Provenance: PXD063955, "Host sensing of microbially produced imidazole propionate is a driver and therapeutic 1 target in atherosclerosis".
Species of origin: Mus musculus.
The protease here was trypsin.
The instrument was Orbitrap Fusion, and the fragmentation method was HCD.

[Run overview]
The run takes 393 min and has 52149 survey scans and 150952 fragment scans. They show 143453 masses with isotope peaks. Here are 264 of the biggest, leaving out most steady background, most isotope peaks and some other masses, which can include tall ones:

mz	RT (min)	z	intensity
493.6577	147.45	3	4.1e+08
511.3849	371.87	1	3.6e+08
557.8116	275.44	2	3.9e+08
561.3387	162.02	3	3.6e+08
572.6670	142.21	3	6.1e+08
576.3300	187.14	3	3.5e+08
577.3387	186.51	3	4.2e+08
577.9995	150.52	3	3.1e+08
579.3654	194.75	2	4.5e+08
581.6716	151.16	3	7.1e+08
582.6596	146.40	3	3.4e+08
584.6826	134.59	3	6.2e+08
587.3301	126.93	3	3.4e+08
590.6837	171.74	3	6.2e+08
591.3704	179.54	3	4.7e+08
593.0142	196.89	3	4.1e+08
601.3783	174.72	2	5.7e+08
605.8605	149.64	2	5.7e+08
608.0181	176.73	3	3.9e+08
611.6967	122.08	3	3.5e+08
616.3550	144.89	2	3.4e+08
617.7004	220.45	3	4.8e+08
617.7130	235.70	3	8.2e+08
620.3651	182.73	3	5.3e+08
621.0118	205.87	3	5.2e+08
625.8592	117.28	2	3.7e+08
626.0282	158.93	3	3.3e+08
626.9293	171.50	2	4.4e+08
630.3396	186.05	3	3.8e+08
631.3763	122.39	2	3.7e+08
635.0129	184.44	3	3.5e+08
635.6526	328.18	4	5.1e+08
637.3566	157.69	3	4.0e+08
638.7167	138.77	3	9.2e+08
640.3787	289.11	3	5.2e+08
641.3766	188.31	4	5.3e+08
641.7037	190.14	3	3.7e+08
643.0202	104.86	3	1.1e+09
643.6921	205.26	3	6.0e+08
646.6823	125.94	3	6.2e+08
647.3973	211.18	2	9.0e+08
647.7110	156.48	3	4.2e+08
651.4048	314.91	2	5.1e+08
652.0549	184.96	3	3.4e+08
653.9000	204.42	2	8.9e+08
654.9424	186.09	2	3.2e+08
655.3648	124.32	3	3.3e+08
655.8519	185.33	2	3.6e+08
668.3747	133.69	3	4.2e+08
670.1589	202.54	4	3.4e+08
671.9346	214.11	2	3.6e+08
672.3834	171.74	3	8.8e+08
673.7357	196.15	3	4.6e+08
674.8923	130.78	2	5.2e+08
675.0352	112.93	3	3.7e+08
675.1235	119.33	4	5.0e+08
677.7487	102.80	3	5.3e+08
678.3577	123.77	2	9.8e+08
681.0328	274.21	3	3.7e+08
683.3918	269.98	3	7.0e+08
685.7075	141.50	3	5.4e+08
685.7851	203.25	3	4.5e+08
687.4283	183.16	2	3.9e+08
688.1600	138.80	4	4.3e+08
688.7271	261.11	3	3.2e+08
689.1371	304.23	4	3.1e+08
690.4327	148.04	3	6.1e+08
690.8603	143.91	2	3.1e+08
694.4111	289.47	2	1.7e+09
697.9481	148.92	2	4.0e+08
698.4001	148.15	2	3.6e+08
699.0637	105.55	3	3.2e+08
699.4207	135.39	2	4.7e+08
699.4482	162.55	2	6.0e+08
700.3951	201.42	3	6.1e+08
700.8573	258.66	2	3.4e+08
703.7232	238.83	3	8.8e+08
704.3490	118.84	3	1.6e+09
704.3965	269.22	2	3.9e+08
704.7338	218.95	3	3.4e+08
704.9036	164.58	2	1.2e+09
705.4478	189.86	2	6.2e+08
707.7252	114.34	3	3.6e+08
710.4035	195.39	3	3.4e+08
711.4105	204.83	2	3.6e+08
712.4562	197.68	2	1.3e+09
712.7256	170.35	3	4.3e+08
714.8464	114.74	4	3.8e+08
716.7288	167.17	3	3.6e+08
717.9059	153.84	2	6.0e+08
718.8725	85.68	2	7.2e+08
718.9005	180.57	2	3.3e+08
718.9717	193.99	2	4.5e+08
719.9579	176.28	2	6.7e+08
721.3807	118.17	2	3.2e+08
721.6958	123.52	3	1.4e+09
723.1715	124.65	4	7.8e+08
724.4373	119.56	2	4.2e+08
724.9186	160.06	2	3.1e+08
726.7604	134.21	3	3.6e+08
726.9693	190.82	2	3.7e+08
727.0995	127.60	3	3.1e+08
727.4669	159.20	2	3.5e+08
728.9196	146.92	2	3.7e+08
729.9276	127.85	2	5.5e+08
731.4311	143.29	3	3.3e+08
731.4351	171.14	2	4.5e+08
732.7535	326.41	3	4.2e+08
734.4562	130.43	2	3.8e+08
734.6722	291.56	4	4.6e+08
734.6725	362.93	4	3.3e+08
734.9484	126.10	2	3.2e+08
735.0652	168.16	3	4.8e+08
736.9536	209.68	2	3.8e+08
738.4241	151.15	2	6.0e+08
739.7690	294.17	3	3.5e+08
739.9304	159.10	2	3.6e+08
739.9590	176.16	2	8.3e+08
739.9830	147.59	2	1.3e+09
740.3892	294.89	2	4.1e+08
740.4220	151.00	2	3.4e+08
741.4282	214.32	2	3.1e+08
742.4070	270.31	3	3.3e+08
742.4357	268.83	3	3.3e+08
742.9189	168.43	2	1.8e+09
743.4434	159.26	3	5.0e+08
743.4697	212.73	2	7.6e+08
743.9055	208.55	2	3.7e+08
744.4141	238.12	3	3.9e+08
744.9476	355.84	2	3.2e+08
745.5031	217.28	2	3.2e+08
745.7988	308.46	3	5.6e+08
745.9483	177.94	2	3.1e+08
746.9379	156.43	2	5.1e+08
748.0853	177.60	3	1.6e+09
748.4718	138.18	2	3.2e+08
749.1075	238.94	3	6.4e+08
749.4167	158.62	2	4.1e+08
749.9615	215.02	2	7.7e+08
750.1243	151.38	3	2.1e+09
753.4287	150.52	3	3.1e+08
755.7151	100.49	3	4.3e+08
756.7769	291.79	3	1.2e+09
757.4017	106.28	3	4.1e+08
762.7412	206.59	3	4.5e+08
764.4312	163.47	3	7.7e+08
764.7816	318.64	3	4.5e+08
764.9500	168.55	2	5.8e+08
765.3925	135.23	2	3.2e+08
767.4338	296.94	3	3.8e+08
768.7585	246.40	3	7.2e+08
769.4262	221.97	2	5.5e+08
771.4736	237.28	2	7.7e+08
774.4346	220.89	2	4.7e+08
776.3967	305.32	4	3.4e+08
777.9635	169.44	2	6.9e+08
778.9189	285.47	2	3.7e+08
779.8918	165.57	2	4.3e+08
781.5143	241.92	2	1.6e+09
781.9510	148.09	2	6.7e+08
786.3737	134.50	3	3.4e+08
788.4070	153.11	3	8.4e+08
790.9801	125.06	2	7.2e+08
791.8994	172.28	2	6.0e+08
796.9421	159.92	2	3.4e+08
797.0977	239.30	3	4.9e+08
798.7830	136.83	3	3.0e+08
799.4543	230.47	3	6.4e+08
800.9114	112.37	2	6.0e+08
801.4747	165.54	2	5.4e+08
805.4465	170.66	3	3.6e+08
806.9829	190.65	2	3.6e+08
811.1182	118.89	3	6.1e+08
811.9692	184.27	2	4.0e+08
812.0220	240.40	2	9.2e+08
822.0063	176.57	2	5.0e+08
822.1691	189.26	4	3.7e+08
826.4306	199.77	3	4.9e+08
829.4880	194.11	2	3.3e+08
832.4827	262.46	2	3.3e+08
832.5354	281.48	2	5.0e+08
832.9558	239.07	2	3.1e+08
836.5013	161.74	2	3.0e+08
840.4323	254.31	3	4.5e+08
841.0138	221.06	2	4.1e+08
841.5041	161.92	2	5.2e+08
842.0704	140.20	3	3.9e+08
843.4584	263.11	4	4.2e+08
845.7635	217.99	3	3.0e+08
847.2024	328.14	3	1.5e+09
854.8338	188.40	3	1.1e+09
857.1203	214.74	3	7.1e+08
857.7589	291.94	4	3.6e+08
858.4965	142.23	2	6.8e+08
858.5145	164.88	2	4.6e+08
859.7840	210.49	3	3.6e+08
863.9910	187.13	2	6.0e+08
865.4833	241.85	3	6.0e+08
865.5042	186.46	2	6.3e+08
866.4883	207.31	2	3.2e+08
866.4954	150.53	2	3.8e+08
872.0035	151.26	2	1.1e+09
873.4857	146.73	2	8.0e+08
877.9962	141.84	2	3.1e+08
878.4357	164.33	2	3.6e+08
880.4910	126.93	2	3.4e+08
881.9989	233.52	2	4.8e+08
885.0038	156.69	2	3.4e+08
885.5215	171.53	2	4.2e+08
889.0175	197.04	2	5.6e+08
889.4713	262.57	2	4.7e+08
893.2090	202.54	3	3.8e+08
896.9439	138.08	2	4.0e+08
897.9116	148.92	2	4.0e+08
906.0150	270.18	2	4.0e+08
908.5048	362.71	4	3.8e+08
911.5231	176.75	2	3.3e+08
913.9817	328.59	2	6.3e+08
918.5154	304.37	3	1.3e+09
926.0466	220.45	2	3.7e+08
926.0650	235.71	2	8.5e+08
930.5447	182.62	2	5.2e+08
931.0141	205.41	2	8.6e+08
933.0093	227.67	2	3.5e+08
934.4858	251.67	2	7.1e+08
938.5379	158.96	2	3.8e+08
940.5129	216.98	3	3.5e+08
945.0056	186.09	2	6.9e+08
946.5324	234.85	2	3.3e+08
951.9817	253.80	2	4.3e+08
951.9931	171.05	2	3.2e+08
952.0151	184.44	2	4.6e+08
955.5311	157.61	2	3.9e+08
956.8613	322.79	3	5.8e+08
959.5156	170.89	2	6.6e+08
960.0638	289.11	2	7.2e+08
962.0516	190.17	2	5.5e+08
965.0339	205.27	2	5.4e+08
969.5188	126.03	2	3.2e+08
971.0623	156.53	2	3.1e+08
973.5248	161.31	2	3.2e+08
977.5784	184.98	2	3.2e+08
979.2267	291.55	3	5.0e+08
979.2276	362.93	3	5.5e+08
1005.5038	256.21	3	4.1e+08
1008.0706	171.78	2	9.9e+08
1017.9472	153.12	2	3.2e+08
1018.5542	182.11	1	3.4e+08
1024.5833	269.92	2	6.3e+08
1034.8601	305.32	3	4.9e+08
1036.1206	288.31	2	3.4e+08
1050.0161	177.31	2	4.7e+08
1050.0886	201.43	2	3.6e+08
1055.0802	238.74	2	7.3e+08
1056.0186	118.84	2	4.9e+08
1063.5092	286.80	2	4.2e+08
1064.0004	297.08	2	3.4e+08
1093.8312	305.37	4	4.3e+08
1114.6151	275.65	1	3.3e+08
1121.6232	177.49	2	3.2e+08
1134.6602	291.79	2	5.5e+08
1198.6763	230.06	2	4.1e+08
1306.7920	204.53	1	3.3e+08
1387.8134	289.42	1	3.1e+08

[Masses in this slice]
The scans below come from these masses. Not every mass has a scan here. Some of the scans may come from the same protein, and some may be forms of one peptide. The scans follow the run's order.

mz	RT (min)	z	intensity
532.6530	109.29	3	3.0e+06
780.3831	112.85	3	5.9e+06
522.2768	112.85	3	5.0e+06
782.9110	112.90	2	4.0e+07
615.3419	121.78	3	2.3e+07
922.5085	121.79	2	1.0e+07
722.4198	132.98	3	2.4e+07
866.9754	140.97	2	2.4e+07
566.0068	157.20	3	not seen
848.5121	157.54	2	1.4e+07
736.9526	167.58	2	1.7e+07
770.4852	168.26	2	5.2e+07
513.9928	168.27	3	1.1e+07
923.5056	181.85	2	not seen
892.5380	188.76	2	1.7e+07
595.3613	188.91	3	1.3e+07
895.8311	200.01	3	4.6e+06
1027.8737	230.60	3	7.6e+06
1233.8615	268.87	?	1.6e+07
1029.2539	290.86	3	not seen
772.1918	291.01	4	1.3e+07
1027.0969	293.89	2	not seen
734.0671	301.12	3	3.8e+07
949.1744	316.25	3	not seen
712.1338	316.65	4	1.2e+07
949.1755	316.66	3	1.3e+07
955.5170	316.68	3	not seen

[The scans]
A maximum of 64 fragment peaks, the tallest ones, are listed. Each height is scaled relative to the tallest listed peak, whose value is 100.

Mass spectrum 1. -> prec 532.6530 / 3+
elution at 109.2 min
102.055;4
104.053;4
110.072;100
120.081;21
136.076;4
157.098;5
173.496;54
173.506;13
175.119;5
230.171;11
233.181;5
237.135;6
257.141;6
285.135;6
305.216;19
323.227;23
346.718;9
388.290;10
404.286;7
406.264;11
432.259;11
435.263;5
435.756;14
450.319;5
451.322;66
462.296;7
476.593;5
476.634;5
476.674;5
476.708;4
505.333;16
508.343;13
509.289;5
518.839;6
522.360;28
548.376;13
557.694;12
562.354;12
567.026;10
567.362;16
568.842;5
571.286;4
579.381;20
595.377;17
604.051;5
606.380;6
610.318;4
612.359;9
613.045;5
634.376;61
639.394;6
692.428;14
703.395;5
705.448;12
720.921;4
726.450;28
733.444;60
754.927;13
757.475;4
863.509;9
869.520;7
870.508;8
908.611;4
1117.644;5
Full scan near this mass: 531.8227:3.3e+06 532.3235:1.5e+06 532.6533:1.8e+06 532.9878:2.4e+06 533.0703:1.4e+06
Putative peptide: [TMTpro]-TVEVHFQK[TMTpro] (confidence 99%)
Protein: Structural maintenance of chromosomes protein 4 (Smc4, Q8CG47)
Peak annotations: 451.32 y1; 579.38 y2; 726.45 y3; 863.51 y4; 432.26 y4++; 406.26 b1; 505.33 b2; 634.38 b3; 733.44 b4; 870.51 b5; 435.76 b5++; 509.29 b6++; 562.35 y2-NH3; 606.38 a3; 705.45 a4; 237.14 internal VH; 257.14 internal HF-CO; 285.14 internal HF; 102.06 Imm-E; 110.07 Imm-H; 120.08 Imm-F; 305.22 whole tag

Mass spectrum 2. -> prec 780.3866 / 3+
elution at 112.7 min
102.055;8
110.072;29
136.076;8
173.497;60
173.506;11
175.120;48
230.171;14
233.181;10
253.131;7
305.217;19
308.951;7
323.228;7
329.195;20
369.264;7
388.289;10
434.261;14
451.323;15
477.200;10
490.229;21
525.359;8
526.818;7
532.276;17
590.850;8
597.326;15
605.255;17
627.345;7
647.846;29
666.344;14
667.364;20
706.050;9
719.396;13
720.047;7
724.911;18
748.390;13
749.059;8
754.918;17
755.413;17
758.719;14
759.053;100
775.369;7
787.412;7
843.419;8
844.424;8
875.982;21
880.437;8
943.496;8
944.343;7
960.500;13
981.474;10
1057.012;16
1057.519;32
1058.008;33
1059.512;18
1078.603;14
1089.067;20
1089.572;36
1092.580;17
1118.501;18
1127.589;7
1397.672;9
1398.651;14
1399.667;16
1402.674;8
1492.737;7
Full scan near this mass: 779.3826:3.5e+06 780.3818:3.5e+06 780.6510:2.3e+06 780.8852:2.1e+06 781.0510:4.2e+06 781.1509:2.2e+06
Putative peptide: [TMTpro]-EYWM[Oxidation]DSEGEMK[TMTpro]PGR (confidence 90%)
Protein: Activated RNA polymerase II transcriptional coactivator p15 (Sub1, P11031)
Peak annotations: 175.12 y1; 329.20 y3; 1078.60 y7; 647.85 y9++; 434.26 b1; 597.33 b2; 981.47 b5-CH4SO; 755.41 a3; 759.05 parent-CH4SO+++; 102.06 Imm-E; 136.08 Imm-Y; 305.22 whole tag

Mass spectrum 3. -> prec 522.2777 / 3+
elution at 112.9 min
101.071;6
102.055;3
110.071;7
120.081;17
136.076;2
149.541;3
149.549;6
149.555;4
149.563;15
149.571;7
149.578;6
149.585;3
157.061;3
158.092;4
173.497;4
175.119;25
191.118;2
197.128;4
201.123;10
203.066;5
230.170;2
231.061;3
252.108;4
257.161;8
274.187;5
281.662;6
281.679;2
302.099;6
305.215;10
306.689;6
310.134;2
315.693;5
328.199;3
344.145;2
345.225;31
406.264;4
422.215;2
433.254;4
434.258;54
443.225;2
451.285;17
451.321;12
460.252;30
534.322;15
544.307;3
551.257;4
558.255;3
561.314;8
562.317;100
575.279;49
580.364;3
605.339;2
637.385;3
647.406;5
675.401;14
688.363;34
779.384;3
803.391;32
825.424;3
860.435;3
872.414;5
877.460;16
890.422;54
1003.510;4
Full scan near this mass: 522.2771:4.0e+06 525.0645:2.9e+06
Putative peptide: [TMTpro]-EQISDIDDAVR (confidence 99%)
Protein: Activated RNA polymerase II transcriptional coactivator p15 (Sub1, P11031)
Peak annotations: 175.12 y1; 274.19 y2; 345.23 y3; 460.25 y4; 575.28 y5; 688.36 y6; 803.39 y7; 890.42 y8; 1003.51 y9; 434.26 b1; 562.32 b2; 675.40 b3; 877.46 b5; 158.09 y1-NH3; 257.16 y2-NH3; 328.20 y3-NH3; 443.23 y4-NH3; 558.26 y5-NH3; 872.41 y8-H2O; 544.31 b2-H2O; 860.44 b5-NH3; 406.26 a1; 534.32 a2; 647.41 a3; 201.12 internal IS; 203.07 internal SD; 231.06 internal DD; 302.10 internal DDA; 344.15 internal DID; 101.07 Imm-Q; 102.06 Imm-E; 305.22 whole tag

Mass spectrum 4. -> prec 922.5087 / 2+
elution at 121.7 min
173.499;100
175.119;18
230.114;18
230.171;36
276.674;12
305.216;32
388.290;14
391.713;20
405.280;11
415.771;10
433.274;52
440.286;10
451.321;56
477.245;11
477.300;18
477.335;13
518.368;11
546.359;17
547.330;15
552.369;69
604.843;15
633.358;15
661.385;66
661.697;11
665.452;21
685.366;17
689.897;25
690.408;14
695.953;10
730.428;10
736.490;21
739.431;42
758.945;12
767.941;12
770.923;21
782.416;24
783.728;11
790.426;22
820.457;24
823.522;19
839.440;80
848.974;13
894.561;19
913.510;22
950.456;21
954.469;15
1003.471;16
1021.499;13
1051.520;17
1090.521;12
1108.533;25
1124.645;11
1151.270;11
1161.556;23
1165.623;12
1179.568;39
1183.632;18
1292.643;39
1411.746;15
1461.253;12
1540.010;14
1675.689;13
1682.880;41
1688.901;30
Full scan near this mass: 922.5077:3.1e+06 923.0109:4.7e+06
Putative peptide: [TMTpro]-QLDEC[Carbamidomethyl]ASAITK[TMTpro] (confidence 99%)
Protein: Structural maintenance of chromosomes protein 4 (Smc4, Q8CG47)
Peak annotations: 451.32 y1; 552.37 y2; 665.45 y3; 736.49 y4; 823.52 y5; 894.56 y6; 1183.63 y8; 1411.75 y10; 433.27 b1; 546.36 b2; 661.39 b3; 790.43 b4; 950.46 b5; 1021.50 b6; 1108.53 b7; 1179.57 b8; 1292.64 b9; 1165.62 y8-H2O; 1090.52 b7-H2O; 1161.56 b8-H2O; 405.28 a1; 518.37 a2; 913.51 parent-H2O++; 230.11 internal ASA; 305.22 whole tag

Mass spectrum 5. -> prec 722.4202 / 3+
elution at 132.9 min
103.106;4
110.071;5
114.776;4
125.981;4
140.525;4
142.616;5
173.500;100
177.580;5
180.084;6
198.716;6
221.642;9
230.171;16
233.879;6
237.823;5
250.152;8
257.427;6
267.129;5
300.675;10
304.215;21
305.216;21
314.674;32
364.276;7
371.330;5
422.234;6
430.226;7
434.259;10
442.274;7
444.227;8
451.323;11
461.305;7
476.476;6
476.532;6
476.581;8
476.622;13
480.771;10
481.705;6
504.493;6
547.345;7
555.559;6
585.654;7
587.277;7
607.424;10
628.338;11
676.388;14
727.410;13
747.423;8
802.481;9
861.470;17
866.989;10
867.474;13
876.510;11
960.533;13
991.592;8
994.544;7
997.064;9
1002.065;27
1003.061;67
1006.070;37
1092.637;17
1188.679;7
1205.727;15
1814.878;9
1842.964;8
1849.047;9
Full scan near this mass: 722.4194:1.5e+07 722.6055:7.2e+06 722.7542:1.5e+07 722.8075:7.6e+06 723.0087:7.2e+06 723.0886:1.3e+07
Putative peptide: [TMTpro]-ELEANVLTTAPDRK[TMTpro] (confidence 99%)
Protein: Structural maintenance of chromosomes protein 4 (Smc4, Q8CG47)
Peak annotations: 451.32 y1; 607.42 y2; 304.22 y2++; 991.59 y6; 1092.64 y7; 1205.73 y8; 434.26 b1; 547.35 b2; 676.39 b3; 747.42 b4; 861.47 b5; 960.53 b6; 802.48 y4-NH3; 305.22 whole tag

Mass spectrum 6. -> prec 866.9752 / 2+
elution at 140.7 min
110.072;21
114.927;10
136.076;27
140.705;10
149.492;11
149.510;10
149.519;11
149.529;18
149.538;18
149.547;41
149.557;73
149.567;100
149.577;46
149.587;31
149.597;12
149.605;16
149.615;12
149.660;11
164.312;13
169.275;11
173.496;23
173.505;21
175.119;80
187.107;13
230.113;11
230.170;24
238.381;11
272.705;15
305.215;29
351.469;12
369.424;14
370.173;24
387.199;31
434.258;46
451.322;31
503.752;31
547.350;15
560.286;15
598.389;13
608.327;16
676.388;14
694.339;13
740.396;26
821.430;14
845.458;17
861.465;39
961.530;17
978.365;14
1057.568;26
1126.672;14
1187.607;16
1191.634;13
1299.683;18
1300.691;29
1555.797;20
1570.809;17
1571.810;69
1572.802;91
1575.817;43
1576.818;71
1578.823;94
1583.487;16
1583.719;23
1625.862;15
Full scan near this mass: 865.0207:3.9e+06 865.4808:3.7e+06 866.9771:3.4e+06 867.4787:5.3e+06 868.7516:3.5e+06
Relative to scan 5, this peptide measures about 432.30 Da lighter. Recurring here: that scan's b1, b3 and b5. Shifted by that mass: that scan's y2 to 175.12 (y1 here).
Putative peptide: [TMTpro]-ELEANVLTTAPDR (confidence 99%)
Protein: Structural maintenance of chromosomes protein 4 (Smc4, Q8CG47)
Peak annotations: 175.12 y1; 387.20 y3; 1057.57 y10; 1299.68 y12; 434.26 b1; 676.39 b3; 861.47 b5; 370.17 y3-NH3; 305.22 whole tag

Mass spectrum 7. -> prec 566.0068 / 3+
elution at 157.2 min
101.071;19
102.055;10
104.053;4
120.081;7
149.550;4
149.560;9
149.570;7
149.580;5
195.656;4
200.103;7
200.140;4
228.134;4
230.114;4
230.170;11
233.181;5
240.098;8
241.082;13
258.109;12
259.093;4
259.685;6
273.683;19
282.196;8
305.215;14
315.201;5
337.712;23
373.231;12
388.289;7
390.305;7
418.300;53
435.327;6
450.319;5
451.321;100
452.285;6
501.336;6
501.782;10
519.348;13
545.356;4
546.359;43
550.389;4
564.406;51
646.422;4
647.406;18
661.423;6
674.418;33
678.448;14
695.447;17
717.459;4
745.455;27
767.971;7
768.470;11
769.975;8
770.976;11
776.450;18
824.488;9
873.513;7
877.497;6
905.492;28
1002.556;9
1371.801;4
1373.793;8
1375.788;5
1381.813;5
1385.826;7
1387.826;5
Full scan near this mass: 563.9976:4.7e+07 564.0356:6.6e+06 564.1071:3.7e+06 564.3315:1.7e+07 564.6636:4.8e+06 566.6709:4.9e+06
Putative peptide: [TMTpro]-LTQEEINLK[TMTpro] (confidence 90%)
Protein: Structural maintenance of chromosomes protein 4 (Smc4, Q8CG47)
Peak annotations: 451.32 y1; 564.41 y2; 678.45 y3; 418.30 b1; 519.35 b2; 647.41 b3; 776.45 b4; 905.49 b5; 661.42 y3-NH3; 501.34 b2-H2O; 390.31 a1; 877.50 a5; 101.07 Imm-Q; 102.06 Imm-E; 305.22 whole tag

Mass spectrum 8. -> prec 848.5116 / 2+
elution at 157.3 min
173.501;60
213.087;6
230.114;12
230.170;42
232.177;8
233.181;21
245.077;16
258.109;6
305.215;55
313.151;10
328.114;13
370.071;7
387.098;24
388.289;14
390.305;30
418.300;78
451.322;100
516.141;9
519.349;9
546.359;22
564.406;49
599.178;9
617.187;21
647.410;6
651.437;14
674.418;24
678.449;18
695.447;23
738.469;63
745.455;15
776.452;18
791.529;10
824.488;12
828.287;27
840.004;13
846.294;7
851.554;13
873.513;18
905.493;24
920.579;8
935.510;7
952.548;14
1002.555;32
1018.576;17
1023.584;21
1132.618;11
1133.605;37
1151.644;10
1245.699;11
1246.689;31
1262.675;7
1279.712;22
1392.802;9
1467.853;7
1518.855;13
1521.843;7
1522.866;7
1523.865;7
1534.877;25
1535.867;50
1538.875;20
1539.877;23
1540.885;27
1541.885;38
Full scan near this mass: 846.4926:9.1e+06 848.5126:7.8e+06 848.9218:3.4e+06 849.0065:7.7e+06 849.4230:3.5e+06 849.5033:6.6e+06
Same neutral mass as scan 7, at another charge and at about the same time. Recurring here: scan 7's b1, b2, b3, b4, b5, y1, y2 and y3.
Putative peptide: [TMTpro]-LTQEEINLK[TMTpro] (confidence 99%)
Protein: Structural maintenance of chromosomes protein 4 (Smc4, Q8CG47)
Peak annotations: 451.32 y1; 564.41 y2; 678.45 y3; 791.53 y4; 920.58 y5; 418.30 b1; 519.35 b2; 647.41 b3; 776.45 b4; 905.49 b5; 1018.58 b6; 1132.62 b7; 1245.70 b8; 390.31 a1; 840.00 parent-NH3++; 305.22 whole tag

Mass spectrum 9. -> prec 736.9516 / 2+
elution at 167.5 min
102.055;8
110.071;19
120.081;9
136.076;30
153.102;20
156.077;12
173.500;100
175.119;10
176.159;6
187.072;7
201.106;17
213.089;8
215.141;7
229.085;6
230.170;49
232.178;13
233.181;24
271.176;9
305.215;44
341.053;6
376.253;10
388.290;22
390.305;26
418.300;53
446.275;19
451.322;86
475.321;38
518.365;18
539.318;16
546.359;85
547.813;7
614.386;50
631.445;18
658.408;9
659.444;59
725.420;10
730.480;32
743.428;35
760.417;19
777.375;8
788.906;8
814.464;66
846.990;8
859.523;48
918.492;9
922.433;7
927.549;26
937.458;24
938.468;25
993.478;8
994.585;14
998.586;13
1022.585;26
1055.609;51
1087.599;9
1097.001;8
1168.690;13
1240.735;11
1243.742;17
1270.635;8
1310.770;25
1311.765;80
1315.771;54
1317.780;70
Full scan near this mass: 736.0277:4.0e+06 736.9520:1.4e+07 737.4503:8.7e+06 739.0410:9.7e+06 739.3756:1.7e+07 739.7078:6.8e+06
Putative peptide: [TMTpro]-LGAIAEYK[TMTpro] (confidence 99%)
Protein: Structural maintenance of chromosomes protein 4 (Smc4, Q8CG47)
Peak annotations: 451.32 y1; 614.39 y2; 743.43 y3; 814.46 y4; 927.55 y5; 998.59 y6; 1055.61 y7; 418.30 b1; 475.32 b2; 546.36 b3; 659.44 b4; 730.48 b5; 859.52 b6; 1022.59 b7; 725.42 y3-H2O; 390.31 a1; 518.37 a3; 631.45 a4; 102.06 Imm-E; 136.08 Imm-Y; 305.22 whole tag

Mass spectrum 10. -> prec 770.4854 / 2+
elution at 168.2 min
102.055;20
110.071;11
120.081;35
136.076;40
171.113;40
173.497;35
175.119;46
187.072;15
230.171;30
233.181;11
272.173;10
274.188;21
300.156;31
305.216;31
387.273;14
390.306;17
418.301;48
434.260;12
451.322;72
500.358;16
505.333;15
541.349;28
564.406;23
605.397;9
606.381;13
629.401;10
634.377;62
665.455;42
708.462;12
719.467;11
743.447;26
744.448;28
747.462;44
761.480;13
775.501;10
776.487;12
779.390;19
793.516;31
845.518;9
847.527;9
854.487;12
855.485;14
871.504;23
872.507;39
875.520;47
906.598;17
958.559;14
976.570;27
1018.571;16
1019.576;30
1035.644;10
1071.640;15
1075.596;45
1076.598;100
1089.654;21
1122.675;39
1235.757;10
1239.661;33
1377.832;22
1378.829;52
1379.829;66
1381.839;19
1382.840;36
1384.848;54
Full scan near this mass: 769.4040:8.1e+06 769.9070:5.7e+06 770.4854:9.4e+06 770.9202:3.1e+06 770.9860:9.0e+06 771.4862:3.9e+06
Putative peptide: [TMTpro]-ISASLAELK[TMTpro] (confidence 98%)
Protein: Alpha-1,6-mannosylglycoprotein 6-beta-N-acetylglucosaminyltransferase A (Mgat5, Q8R4G6)
Peak annotations: 451.32 y1; 564.41 y2; 1035.64 y7; 1122.68 y8; 418.30 b1; 505.33 b2; 776.49 b5; 847.53 b6; 976.57 b7; 1089.65 b8; 747.46 y4-NH3; 958.56 b7-H2O; 1071.64 b8-H2O; 390.31 a1; 761.48 parent-H2O++; 102.06 Imm-E; 305.22 whole tag

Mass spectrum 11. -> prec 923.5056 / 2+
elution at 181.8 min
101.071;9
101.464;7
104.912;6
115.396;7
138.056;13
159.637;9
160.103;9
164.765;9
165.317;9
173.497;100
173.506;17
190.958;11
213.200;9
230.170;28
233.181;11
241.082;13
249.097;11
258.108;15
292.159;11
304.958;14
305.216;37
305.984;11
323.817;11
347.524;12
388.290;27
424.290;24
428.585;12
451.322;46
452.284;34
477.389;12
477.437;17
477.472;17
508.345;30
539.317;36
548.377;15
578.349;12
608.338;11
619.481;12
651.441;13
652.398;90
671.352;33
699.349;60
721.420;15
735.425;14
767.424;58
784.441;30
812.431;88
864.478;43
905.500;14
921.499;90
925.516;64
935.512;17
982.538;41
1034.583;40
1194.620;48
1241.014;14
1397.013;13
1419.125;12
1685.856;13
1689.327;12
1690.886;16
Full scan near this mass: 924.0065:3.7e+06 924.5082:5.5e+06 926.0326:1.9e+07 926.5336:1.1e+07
Putative peptide: [TMTpro]-FSC[Carbamidomethyl]IIGPN[Deamidated]GSGK[TMTpro] (confidence 99%)
Protein: Structural maintenance of chromosomes protein 4 (Smc4, Q8CG47)
Peak annotations: 451.32 y1; 508.35 y2; 652.40 y4; 767.42 y5; 864.48 y6; 921.50 y7; 1034.58 y8; 452.28 b1; 539.32 b2; 699.35 b3; 812.43 b4; 925.52 b5; 982.54 b6; 1194.62 b8; 578.35 y3-NH3; 424.29 a1; 671.35 a3; 784.44 a4; 305.22 whole tag

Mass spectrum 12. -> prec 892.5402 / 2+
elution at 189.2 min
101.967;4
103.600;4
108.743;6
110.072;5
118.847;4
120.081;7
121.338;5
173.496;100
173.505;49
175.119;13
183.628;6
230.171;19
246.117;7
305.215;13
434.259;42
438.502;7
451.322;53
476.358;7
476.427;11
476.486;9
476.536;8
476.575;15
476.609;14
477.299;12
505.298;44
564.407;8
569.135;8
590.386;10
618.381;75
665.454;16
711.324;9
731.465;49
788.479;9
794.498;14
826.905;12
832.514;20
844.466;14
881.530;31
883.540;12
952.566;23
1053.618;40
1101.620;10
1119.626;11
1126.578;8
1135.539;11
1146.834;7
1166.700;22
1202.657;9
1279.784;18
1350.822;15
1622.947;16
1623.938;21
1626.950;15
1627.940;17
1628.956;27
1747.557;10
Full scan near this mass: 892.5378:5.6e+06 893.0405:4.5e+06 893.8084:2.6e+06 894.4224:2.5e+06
Putative peptide: [TMTpro]-EALITASETLK[TMTpro] (confidence 99%)
Protein: Structural maintenance of chromosomes protein 4 (Smc4, Q8CG47)
Peak annotations: 451.32 y1; 564.41 y2; 665.45 y3; 794.50 y4; 881.53 y5; 952.57 y6; 1053.62 y7; 1166.70 y8; 1279.78 y9; 1350.82 y10; 434.26 b1; 505.30 b2; 618.38 b3; 731.47 b4; 832.51 b5; 1119.63 b8; 1101.62 b8-H2O; 1202.66 b9-H2O; 477.30 a2; 590.39 a3; 883.54 parent-H2O++; 305.22 whole tag

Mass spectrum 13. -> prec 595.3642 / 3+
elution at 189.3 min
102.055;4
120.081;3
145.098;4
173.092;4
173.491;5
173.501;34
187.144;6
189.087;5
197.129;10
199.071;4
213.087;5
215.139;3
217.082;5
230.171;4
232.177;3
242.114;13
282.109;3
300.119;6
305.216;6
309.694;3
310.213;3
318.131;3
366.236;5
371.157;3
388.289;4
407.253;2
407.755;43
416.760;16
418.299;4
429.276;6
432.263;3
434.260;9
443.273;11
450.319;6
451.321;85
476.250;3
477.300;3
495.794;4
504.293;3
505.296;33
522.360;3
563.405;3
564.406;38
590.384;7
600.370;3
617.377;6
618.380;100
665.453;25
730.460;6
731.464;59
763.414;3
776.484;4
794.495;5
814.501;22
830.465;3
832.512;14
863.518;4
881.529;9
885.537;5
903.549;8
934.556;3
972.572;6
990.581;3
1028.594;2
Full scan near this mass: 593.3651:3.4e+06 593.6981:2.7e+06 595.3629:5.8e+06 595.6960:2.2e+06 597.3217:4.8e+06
Same neutral mass as scan 12, at another charge and at about the same time. The peaks in common include scan 12's b3, b4, b5, y1, y2, y3, y4 and y5.
Putative peptide: [TMTpro]-EALITASETLK[TMTpro] (confidence 90%)
Protein: Structural maintenance of chromosomes protein 4 (Smc4, Q8CG47)
Peak annotations: 451.32 y1; 564.41 y2; 665.45 y3; 794.50 y4; 881.53 y5; 434.26 b1; 505.30 b2; 618.38 b3; 731.46 b4; 832.51 b5; 903.55 b6; 990.58 b7; 776.48 y4-H2O; 863.52 y5-H2O; 432.26 y5-H2O++; 934.56 y6-H2O; 600.37 b3-H2O; 814.50 b5-H2O; 885.54 b6-H2O; 972.57 b7-H2O; 477.30 a2; 590.38 a3; 145.10 internal TA-CO; 173.09 internal TA; 187.14 internal IT-CO; 189.09 internal SE-CO; 197.13 internal IT-H2O; 199.07 internal SE-H2O; 215.14 internal IT; 217.08 internal SE; 300.12 internal SET-H2O; 318.13 internal SET; 102.06 Imm-E; 305.22 whole tag

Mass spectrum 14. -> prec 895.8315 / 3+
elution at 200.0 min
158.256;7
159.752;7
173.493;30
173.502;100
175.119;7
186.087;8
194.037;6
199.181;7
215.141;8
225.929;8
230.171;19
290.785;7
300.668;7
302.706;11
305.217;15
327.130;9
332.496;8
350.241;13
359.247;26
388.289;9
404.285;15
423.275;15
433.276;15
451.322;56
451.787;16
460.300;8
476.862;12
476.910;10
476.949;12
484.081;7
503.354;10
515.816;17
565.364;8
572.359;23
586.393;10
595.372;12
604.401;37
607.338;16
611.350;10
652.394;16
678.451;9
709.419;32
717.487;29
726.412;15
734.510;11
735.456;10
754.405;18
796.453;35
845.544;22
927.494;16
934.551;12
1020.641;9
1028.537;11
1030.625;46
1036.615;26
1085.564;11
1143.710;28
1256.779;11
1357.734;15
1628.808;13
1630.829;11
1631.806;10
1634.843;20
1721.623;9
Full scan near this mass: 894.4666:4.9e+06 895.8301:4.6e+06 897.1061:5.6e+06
Putative peptide: [TMTpro]-VVTLQGQIIEQSGTMSGGGSK[TMTpro] (confidence 99%)
Protein: Structural maintenance of chromosomes protein 4 (Smc4, Q8CG47)
Peak annotations: 451.32 y1; 595.37 y3; 652.39 y4; 709.42 y5; 796.45 y6; 927.49 y7; 1028.54 y8; 1085.56 y9; 404.29 b1; 503.35 b2; 604.40 b3; 717.49 b4; 845.54 b5; 1030.63 b7; 1143.71 b8; 1256.78 b9; 586.39 b3-H2O; 305.22 whole tag

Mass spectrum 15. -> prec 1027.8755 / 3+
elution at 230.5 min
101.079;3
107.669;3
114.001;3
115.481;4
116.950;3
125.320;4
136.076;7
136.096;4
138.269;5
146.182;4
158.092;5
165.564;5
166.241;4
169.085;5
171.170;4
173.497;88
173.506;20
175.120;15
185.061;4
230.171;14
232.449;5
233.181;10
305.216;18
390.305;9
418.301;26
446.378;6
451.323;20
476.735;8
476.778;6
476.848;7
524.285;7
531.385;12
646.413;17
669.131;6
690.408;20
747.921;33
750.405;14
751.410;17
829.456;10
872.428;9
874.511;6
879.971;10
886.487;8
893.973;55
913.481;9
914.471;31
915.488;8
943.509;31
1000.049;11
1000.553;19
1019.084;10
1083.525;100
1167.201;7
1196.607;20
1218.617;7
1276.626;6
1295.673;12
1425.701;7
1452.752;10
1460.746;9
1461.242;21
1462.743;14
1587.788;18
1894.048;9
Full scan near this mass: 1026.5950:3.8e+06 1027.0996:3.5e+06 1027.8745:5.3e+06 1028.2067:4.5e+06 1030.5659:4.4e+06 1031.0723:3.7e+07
Putative peptide: [TMTpro]-IIDK[TMTpro]EGDDYEVLPNSNFYVSR (confidence 99%)
Protein: Structural maintenance of chromosomes protein 4 (Smc4, Q8CG47)
Peak annotations: 175.12 y1; 524.29 y4; 872.43 y7; 1083.53 y9; 1196.61 y10; 1295.67 y11; 1587.79 y13; 1218.62 y18++; 418.30 b1; 531.39 b2; 646.41 b3; 690.41 b7++; 747.92 b8++; 829.46 b9++; 893.97 b10++; 943.51 b11++; 1000.05 b12++; 158.09 y1-NH3; 390.31 a1; 136.08 Imm-Y; 305.22 whole tag; 1000.55 b12++ M+1

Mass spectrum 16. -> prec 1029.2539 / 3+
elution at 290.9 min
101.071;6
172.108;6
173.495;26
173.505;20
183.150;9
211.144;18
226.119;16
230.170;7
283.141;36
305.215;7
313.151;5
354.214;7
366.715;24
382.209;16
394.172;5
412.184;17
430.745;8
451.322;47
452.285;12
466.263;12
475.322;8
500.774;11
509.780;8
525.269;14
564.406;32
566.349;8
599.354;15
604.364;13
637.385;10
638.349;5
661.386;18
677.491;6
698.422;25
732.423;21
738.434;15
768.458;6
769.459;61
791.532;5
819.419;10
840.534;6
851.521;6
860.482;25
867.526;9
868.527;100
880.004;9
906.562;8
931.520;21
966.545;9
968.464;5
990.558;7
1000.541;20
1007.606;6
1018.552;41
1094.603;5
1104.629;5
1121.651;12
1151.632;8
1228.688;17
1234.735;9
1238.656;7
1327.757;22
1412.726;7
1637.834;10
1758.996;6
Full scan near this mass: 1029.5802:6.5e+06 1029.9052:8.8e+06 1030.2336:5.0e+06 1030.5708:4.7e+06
Putative peptide: [TMTpro]-GIEGAQASPLVPGAGEIINTDNIIK[TMTpro] (confidence 99%)
Protein: ATP-binding cassette sub-family D member 3 (Abcd3, P55096)
Peak annotations: 451.32 y1; 564.41 y2; 677.49 y3; 791.53 y4; 906.56 y5; 1007.61 y6; 1121.65 y7; 1234.74 y8; 1759.00 y14; 880.00 y14++; 475.32 b2; 604.36 b3; 661.39 b4; 732.42 b5; 860.48 b6; 931.52 b7; 1018.55 b8; 1228.69 b10; 1327.76 b11; 1104.63 y7-NH3; 1000.54 b8-H2O; 990.56 a8; 226.12 internal PGA; 283.14 internal PGAG; 412.18 internal PGAGE; 525.27 internal PGAGEI; 101.07 Imm-Q; 305.22 whole tag
Another precursor seems to contribute: [TMTpro]-FFVAVPGQVISPQSSSGGADLTADK[TMTpro]/3 at m/z 1029.56, with 566.35 y2; 599.35 b2; 637.39 y3; 698.42 b3; 738.43 y4; 769.46 b4; 851.52 y5; 868.53 b5; 966.55 y6; 1094.60 y8; 1151.63 y9; 1238.66 y10; 1412.73 y12; 1637.83 y14

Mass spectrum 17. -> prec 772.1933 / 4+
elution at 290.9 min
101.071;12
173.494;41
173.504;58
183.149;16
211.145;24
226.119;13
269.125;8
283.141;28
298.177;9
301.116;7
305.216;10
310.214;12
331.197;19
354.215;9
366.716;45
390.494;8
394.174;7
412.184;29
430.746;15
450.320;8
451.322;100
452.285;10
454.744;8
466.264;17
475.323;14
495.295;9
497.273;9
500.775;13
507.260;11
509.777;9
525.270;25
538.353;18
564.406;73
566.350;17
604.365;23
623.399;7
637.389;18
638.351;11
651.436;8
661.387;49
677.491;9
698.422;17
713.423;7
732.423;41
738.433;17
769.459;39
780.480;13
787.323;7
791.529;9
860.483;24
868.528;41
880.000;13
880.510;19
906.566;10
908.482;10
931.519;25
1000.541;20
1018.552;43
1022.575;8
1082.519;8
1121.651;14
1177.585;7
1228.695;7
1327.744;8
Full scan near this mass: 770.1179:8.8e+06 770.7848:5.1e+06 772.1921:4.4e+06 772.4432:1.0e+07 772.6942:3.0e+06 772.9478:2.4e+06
The same neutral mass as scan 16, at another charge and at about the same time. The peaks in common include that scan's b10, y1, y2, y3, y4, y5, y7 and y14++.
Putative peptide: [TMTpro]-GIEGAQASPLVPGAGEIINTDNIIK[TMTpro] (confidence 99%)
Protein: ATP-binding cassette sub-family D member 3 (Abcd3, P55096)
Peak annotations: 451.32 y1; 564.41 y2; 677.49 y3; 791.53 y4; 906.57 y5; 1121.65 y7; 880.00 y14++; 475.32 b2; 604.37 b3; 661.39 b4; 732.42 b5; 860.48 b6; 931.52 b7; 1018.55 b8; 1228.70 b10; 1000.54 b8-H2O; 226.12 internal PGA; 283.14 internal PGAG; 298.18 internal SPL; 310.21 internal PLV; 412.18 internal PGAGE; 525.27 internal PGAGEI; 101.07 Imm-Q; 305.22 whole tag; 880.51 y14++ M+1
Another precursor seems to contribute: [TMTpro]-FFVAVPGQVISPQSSSGGADLTADK[TMTpro]/4 at m/z 772.42, with 566.35 y2; 637.39 y3; 698.42 b3; 738.43 y4; 769.46 b4; 868.53 b5

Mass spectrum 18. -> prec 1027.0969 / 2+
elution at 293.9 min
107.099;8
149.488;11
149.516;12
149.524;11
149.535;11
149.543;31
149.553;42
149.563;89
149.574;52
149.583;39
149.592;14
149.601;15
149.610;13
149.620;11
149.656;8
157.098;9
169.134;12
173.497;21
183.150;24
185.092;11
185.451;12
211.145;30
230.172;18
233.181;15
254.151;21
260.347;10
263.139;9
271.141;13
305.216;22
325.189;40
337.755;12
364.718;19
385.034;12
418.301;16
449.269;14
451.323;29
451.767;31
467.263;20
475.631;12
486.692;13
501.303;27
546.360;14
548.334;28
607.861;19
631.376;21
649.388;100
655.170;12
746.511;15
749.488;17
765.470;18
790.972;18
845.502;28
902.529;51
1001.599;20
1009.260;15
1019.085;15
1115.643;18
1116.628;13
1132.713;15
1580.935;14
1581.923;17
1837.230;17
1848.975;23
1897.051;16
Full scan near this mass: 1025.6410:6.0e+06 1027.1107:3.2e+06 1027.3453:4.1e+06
Putative peptide: unidentified

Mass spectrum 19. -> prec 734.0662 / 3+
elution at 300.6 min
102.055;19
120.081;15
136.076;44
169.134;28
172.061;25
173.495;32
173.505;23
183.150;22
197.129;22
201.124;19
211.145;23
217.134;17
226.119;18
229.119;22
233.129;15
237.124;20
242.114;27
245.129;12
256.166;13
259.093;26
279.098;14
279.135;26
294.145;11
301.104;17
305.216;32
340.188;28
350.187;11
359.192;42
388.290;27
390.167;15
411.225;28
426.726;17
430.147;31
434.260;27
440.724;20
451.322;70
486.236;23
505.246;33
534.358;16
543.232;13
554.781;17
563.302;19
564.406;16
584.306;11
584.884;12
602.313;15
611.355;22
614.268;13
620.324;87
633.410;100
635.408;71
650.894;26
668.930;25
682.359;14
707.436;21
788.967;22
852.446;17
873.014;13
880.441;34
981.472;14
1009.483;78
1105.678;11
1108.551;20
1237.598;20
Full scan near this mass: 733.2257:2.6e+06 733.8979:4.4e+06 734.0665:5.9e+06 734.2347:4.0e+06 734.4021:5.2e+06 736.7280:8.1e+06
Putative peptide: unknown

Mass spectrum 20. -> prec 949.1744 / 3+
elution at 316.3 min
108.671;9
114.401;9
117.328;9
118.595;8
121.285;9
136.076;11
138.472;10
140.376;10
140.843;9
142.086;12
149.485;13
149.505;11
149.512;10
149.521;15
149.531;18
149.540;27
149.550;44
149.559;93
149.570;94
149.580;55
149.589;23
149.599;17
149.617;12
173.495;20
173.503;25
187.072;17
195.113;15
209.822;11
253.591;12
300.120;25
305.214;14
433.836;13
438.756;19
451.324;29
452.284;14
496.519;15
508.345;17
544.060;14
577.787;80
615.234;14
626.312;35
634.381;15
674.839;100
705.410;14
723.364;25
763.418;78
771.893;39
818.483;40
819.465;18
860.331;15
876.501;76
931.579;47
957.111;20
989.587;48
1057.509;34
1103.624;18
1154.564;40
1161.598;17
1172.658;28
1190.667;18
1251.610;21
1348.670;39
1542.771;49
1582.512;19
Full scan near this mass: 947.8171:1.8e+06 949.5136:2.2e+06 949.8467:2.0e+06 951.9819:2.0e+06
Putative peptide: [TMTpro]-SLEEILNSIPPPPPPAMASEAGAPR (confidence 99%)
Protein: Structural maintenance of chromosomes protein 4 (Smc4, Q8CG47)
Peak annotations: 1057.51 y11; 1154.56 y12; 577.79 y12++; 1251.61 y13; 626.31 y13++; 1348.67 y14; 674.84 y14++; 723.36 y15++; 1542.77 y16; 771.89 y16++; 634.38 b3; 763.42 b4; 876.50 b5; 989.59 b6; 1103.62 b7; 1190.67 b8; 1172.66 b8-H2O; 195.11 internal PP; 305.21 whole tag

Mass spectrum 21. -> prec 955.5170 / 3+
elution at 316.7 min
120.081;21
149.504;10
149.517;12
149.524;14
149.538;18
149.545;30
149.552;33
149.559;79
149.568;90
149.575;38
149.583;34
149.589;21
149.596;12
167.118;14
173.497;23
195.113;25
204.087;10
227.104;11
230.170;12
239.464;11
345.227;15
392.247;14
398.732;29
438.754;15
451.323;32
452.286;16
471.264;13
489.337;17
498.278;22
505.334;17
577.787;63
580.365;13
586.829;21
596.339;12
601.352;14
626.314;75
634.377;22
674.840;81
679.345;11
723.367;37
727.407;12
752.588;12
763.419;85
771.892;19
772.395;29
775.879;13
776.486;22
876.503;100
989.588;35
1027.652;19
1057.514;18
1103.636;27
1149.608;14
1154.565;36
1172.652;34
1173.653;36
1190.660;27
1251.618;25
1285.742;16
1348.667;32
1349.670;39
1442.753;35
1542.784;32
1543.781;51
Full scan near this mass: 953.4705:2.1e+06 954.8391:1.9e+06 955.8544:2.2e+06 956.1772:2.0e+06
Putative peptide: [TMTpro]-SLEEILNSIP[Oxidation]PPPPPAMASEAGAPR isolated at M+3 (confidence 85%); else [TMTpro]-SLEEILNSIPP[Oxidation]PPPPAMASEAGAPR isolated at M+3 (confidence 5%)
Protein: Structural maintenance of chromosomes protein 4 (Smc4, Q8CG47)
Peak annotations (first sequence): 471.26 y5; 1057.51 y11; 1154.57 y12; 577.79 y12++; 1251.62 y13; 626.31 y13++; 1348.67 y14; 674.84 y14++; 723.37 y15++; 392.25 b1; 505.33 b2; 634.38 b3; 763.42 b4; 876.50 b5; 989.59 b6; 1103.64 b7; 1190.66 b8; 1172.65 b8-H2O; 1285.74 b9-H2O; 167.12 internal PP-CO; 195.11 internal PP; 1173.65 b8-H2O M+1; 1349.67 y14 M+1

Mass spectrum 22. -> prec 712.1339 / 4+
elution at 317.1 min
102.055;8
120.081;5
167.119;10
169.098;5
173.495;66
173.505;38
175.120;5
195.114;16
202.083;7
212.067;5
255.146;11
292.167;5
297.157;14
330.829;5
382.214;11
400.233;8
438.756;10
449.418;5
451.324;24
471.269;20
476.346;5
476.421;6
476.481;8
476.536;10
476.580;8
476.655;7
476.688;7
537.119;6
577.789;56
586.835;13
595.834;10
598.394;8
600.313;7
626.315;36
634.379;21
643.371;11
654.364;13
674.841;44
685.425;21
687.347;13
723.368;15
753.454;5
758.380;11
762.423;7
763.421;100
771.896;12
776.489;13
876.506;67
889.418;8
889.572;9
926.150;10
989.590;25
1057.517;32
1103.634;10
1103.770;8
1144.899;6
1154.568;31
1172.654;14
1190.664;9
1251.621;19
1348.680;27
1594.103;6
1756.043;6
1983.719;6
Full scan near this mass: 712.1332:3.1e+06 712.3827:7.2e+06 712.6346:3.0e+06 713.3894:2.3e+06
The same neutral mass as scan 20, at another charge. The peaks in common include scan 20's y12, y12++, y13, y13++, y14, y14++, y15++ and y16++.
Putative peptide: [TMTpro]-SLEEILNSIPPPPPPAMASEAGAPR (confidence 99%)
Protein: Structural maintenance of chromosomes protein 4 (Smc4, Q8CG47)
Peak annotations: 175.12 y1; 400.23 y4; 471.27 y5; 600.31 y6; 687.35 y7; 758.38 y8; 889.42 y9; 1057.52 y11; 1154.57 y12; 577.79 y12++; 1251.62 y13; 626.32 y13++; 1348.68 y14; 674.84 y14++; 723.37 y15++; 771.90 y16++; 634.38 b3; 763.42 b4; 876.51 b5; 989.59 b6; 1103.63 b7; 1190.66 b8; 255.15 y2-NH3; 1172.65 b8-H2O; 167.12 internal PP-CO; 169.10 internal PA; 195.11 internal PP; 202.08 internal NS; 292.17 internal PPP; 297.16 internal AGAP; 102.06 Imm-E

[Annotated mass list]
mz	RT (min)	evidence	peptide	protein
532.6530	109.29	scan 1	[TMTpro]-TVEVHFQK[TMTpro]	Smc4
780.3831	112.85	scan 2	[TMTpro]-EYWM[Oxidation]DSEGEMK[TMTpro]PGR	Sub1
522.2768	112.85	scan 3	[TMTpro]-EQISDIDDAVR	Sub1
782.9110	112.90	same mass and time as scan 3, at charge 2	[TMTpro]-EQISDIDDAVR	Sub1
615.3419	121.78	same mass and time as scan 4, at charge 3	[TMTpro]-QLDEC[Carbamidomethyl]ASAITK[TMTpro]	Smc4
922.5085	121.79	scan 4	[TMTpro]-QLDEC[Carbamidomethyl]ASAITK[TMTpro]	Smc4
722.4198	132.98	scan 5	[TMTpro]-ELEANVLTTAPDRK[TMTpro]	Smc4
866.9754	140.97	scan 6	[TMTpro]-ELEANVLTTAPDR	Smc4
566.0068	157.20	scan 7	[TMTpro]-LTQEEINLK[TMTpro]	Smc4
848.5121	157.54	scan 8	[TMTpro]-LTQEEINLK[TMTpro]	Smc4
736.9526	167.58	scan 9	[TMTpro]-LGAIAEYK[TMTpro]	Smc4
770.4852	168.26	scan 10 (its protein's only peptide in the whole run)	[TMTpro]-ISASLAELK[TMTpro]	Mgat5 (rests on one peptide)
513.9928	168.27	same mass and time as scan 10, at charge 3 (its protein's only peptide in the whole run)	[TMTpro]-ISASLAELK[TMTpro]	Mgat5 (rests on one peptide)
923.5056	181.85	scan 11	[TMTpro]-FSC[Carbamidomethyl]IIGPN[Deamidated]GSGK[TMTpro]	Smc4
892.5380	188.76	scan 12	[TMTpro]-EALITASETLK[TMTpro]	Smc4
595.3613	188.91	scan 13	[TMTpro]-EALITASETLK[TMTpro]	Smc4
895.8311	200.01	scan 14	[TMTpro]-VVTLQGQIIEQSGTMSGGGSK[TMTpro]	Smc4
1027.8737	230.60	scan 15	[TMTpro]-IIDK[TMTpro]EGDDYEVLPNSNFYVSR	Smc4
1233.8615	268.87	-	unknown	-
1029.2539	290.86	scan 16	[TMTpro]-GIEGAQASPLVPGAGEIINTDNIIK[TMTpro]	Abcd3
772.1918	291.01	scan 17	[TMTpro]-GIEGAQASPLVPGAGEIINTDNIIK[TMTpro]	Abcd3
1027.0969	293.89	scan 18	unknown	-
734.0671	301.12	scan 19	unknown	-
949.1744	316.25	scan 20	[TMTpro]-SLEEILNSIPPPPPPAMASEAGAPR	Smc4
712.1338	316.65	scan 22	[TMTpro]-SLEEILNSIPPPPPPAMASEAGAPR	Smc4
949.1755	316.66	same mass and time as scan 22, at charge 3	[TMTpro]-SLEEILNSIPPPPPPAMASEAGAPR	Smc4
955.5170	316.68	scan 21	[TMTpro]-SLEEILNSIP[Oxidation]PPPPPAMASEAGAPR isolated at M+3 (site uncertain)	Smc4

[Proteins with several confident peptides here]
- Scans 1, 4, 5, 6, 7, 8, 9, 11, 12, 13, 14, 15, 20, 21 and 22: 11 peptides of Structural maintenance of chromosomes protein 4 (Smc4, Q8CG47). These scans cover residues 55-79, 106-117, 157-185, 523-533, 563-571, 735-755, 839-852, 910-920 and 1088-1095 of its 1286 residues.
- Scans 2 and 3: 2 peptides of Activated RNA polymerase II transcriptional coactivator p15 (Sub1, P11031). These scans cover residues 87-100 and 115-125 of its 127 residues.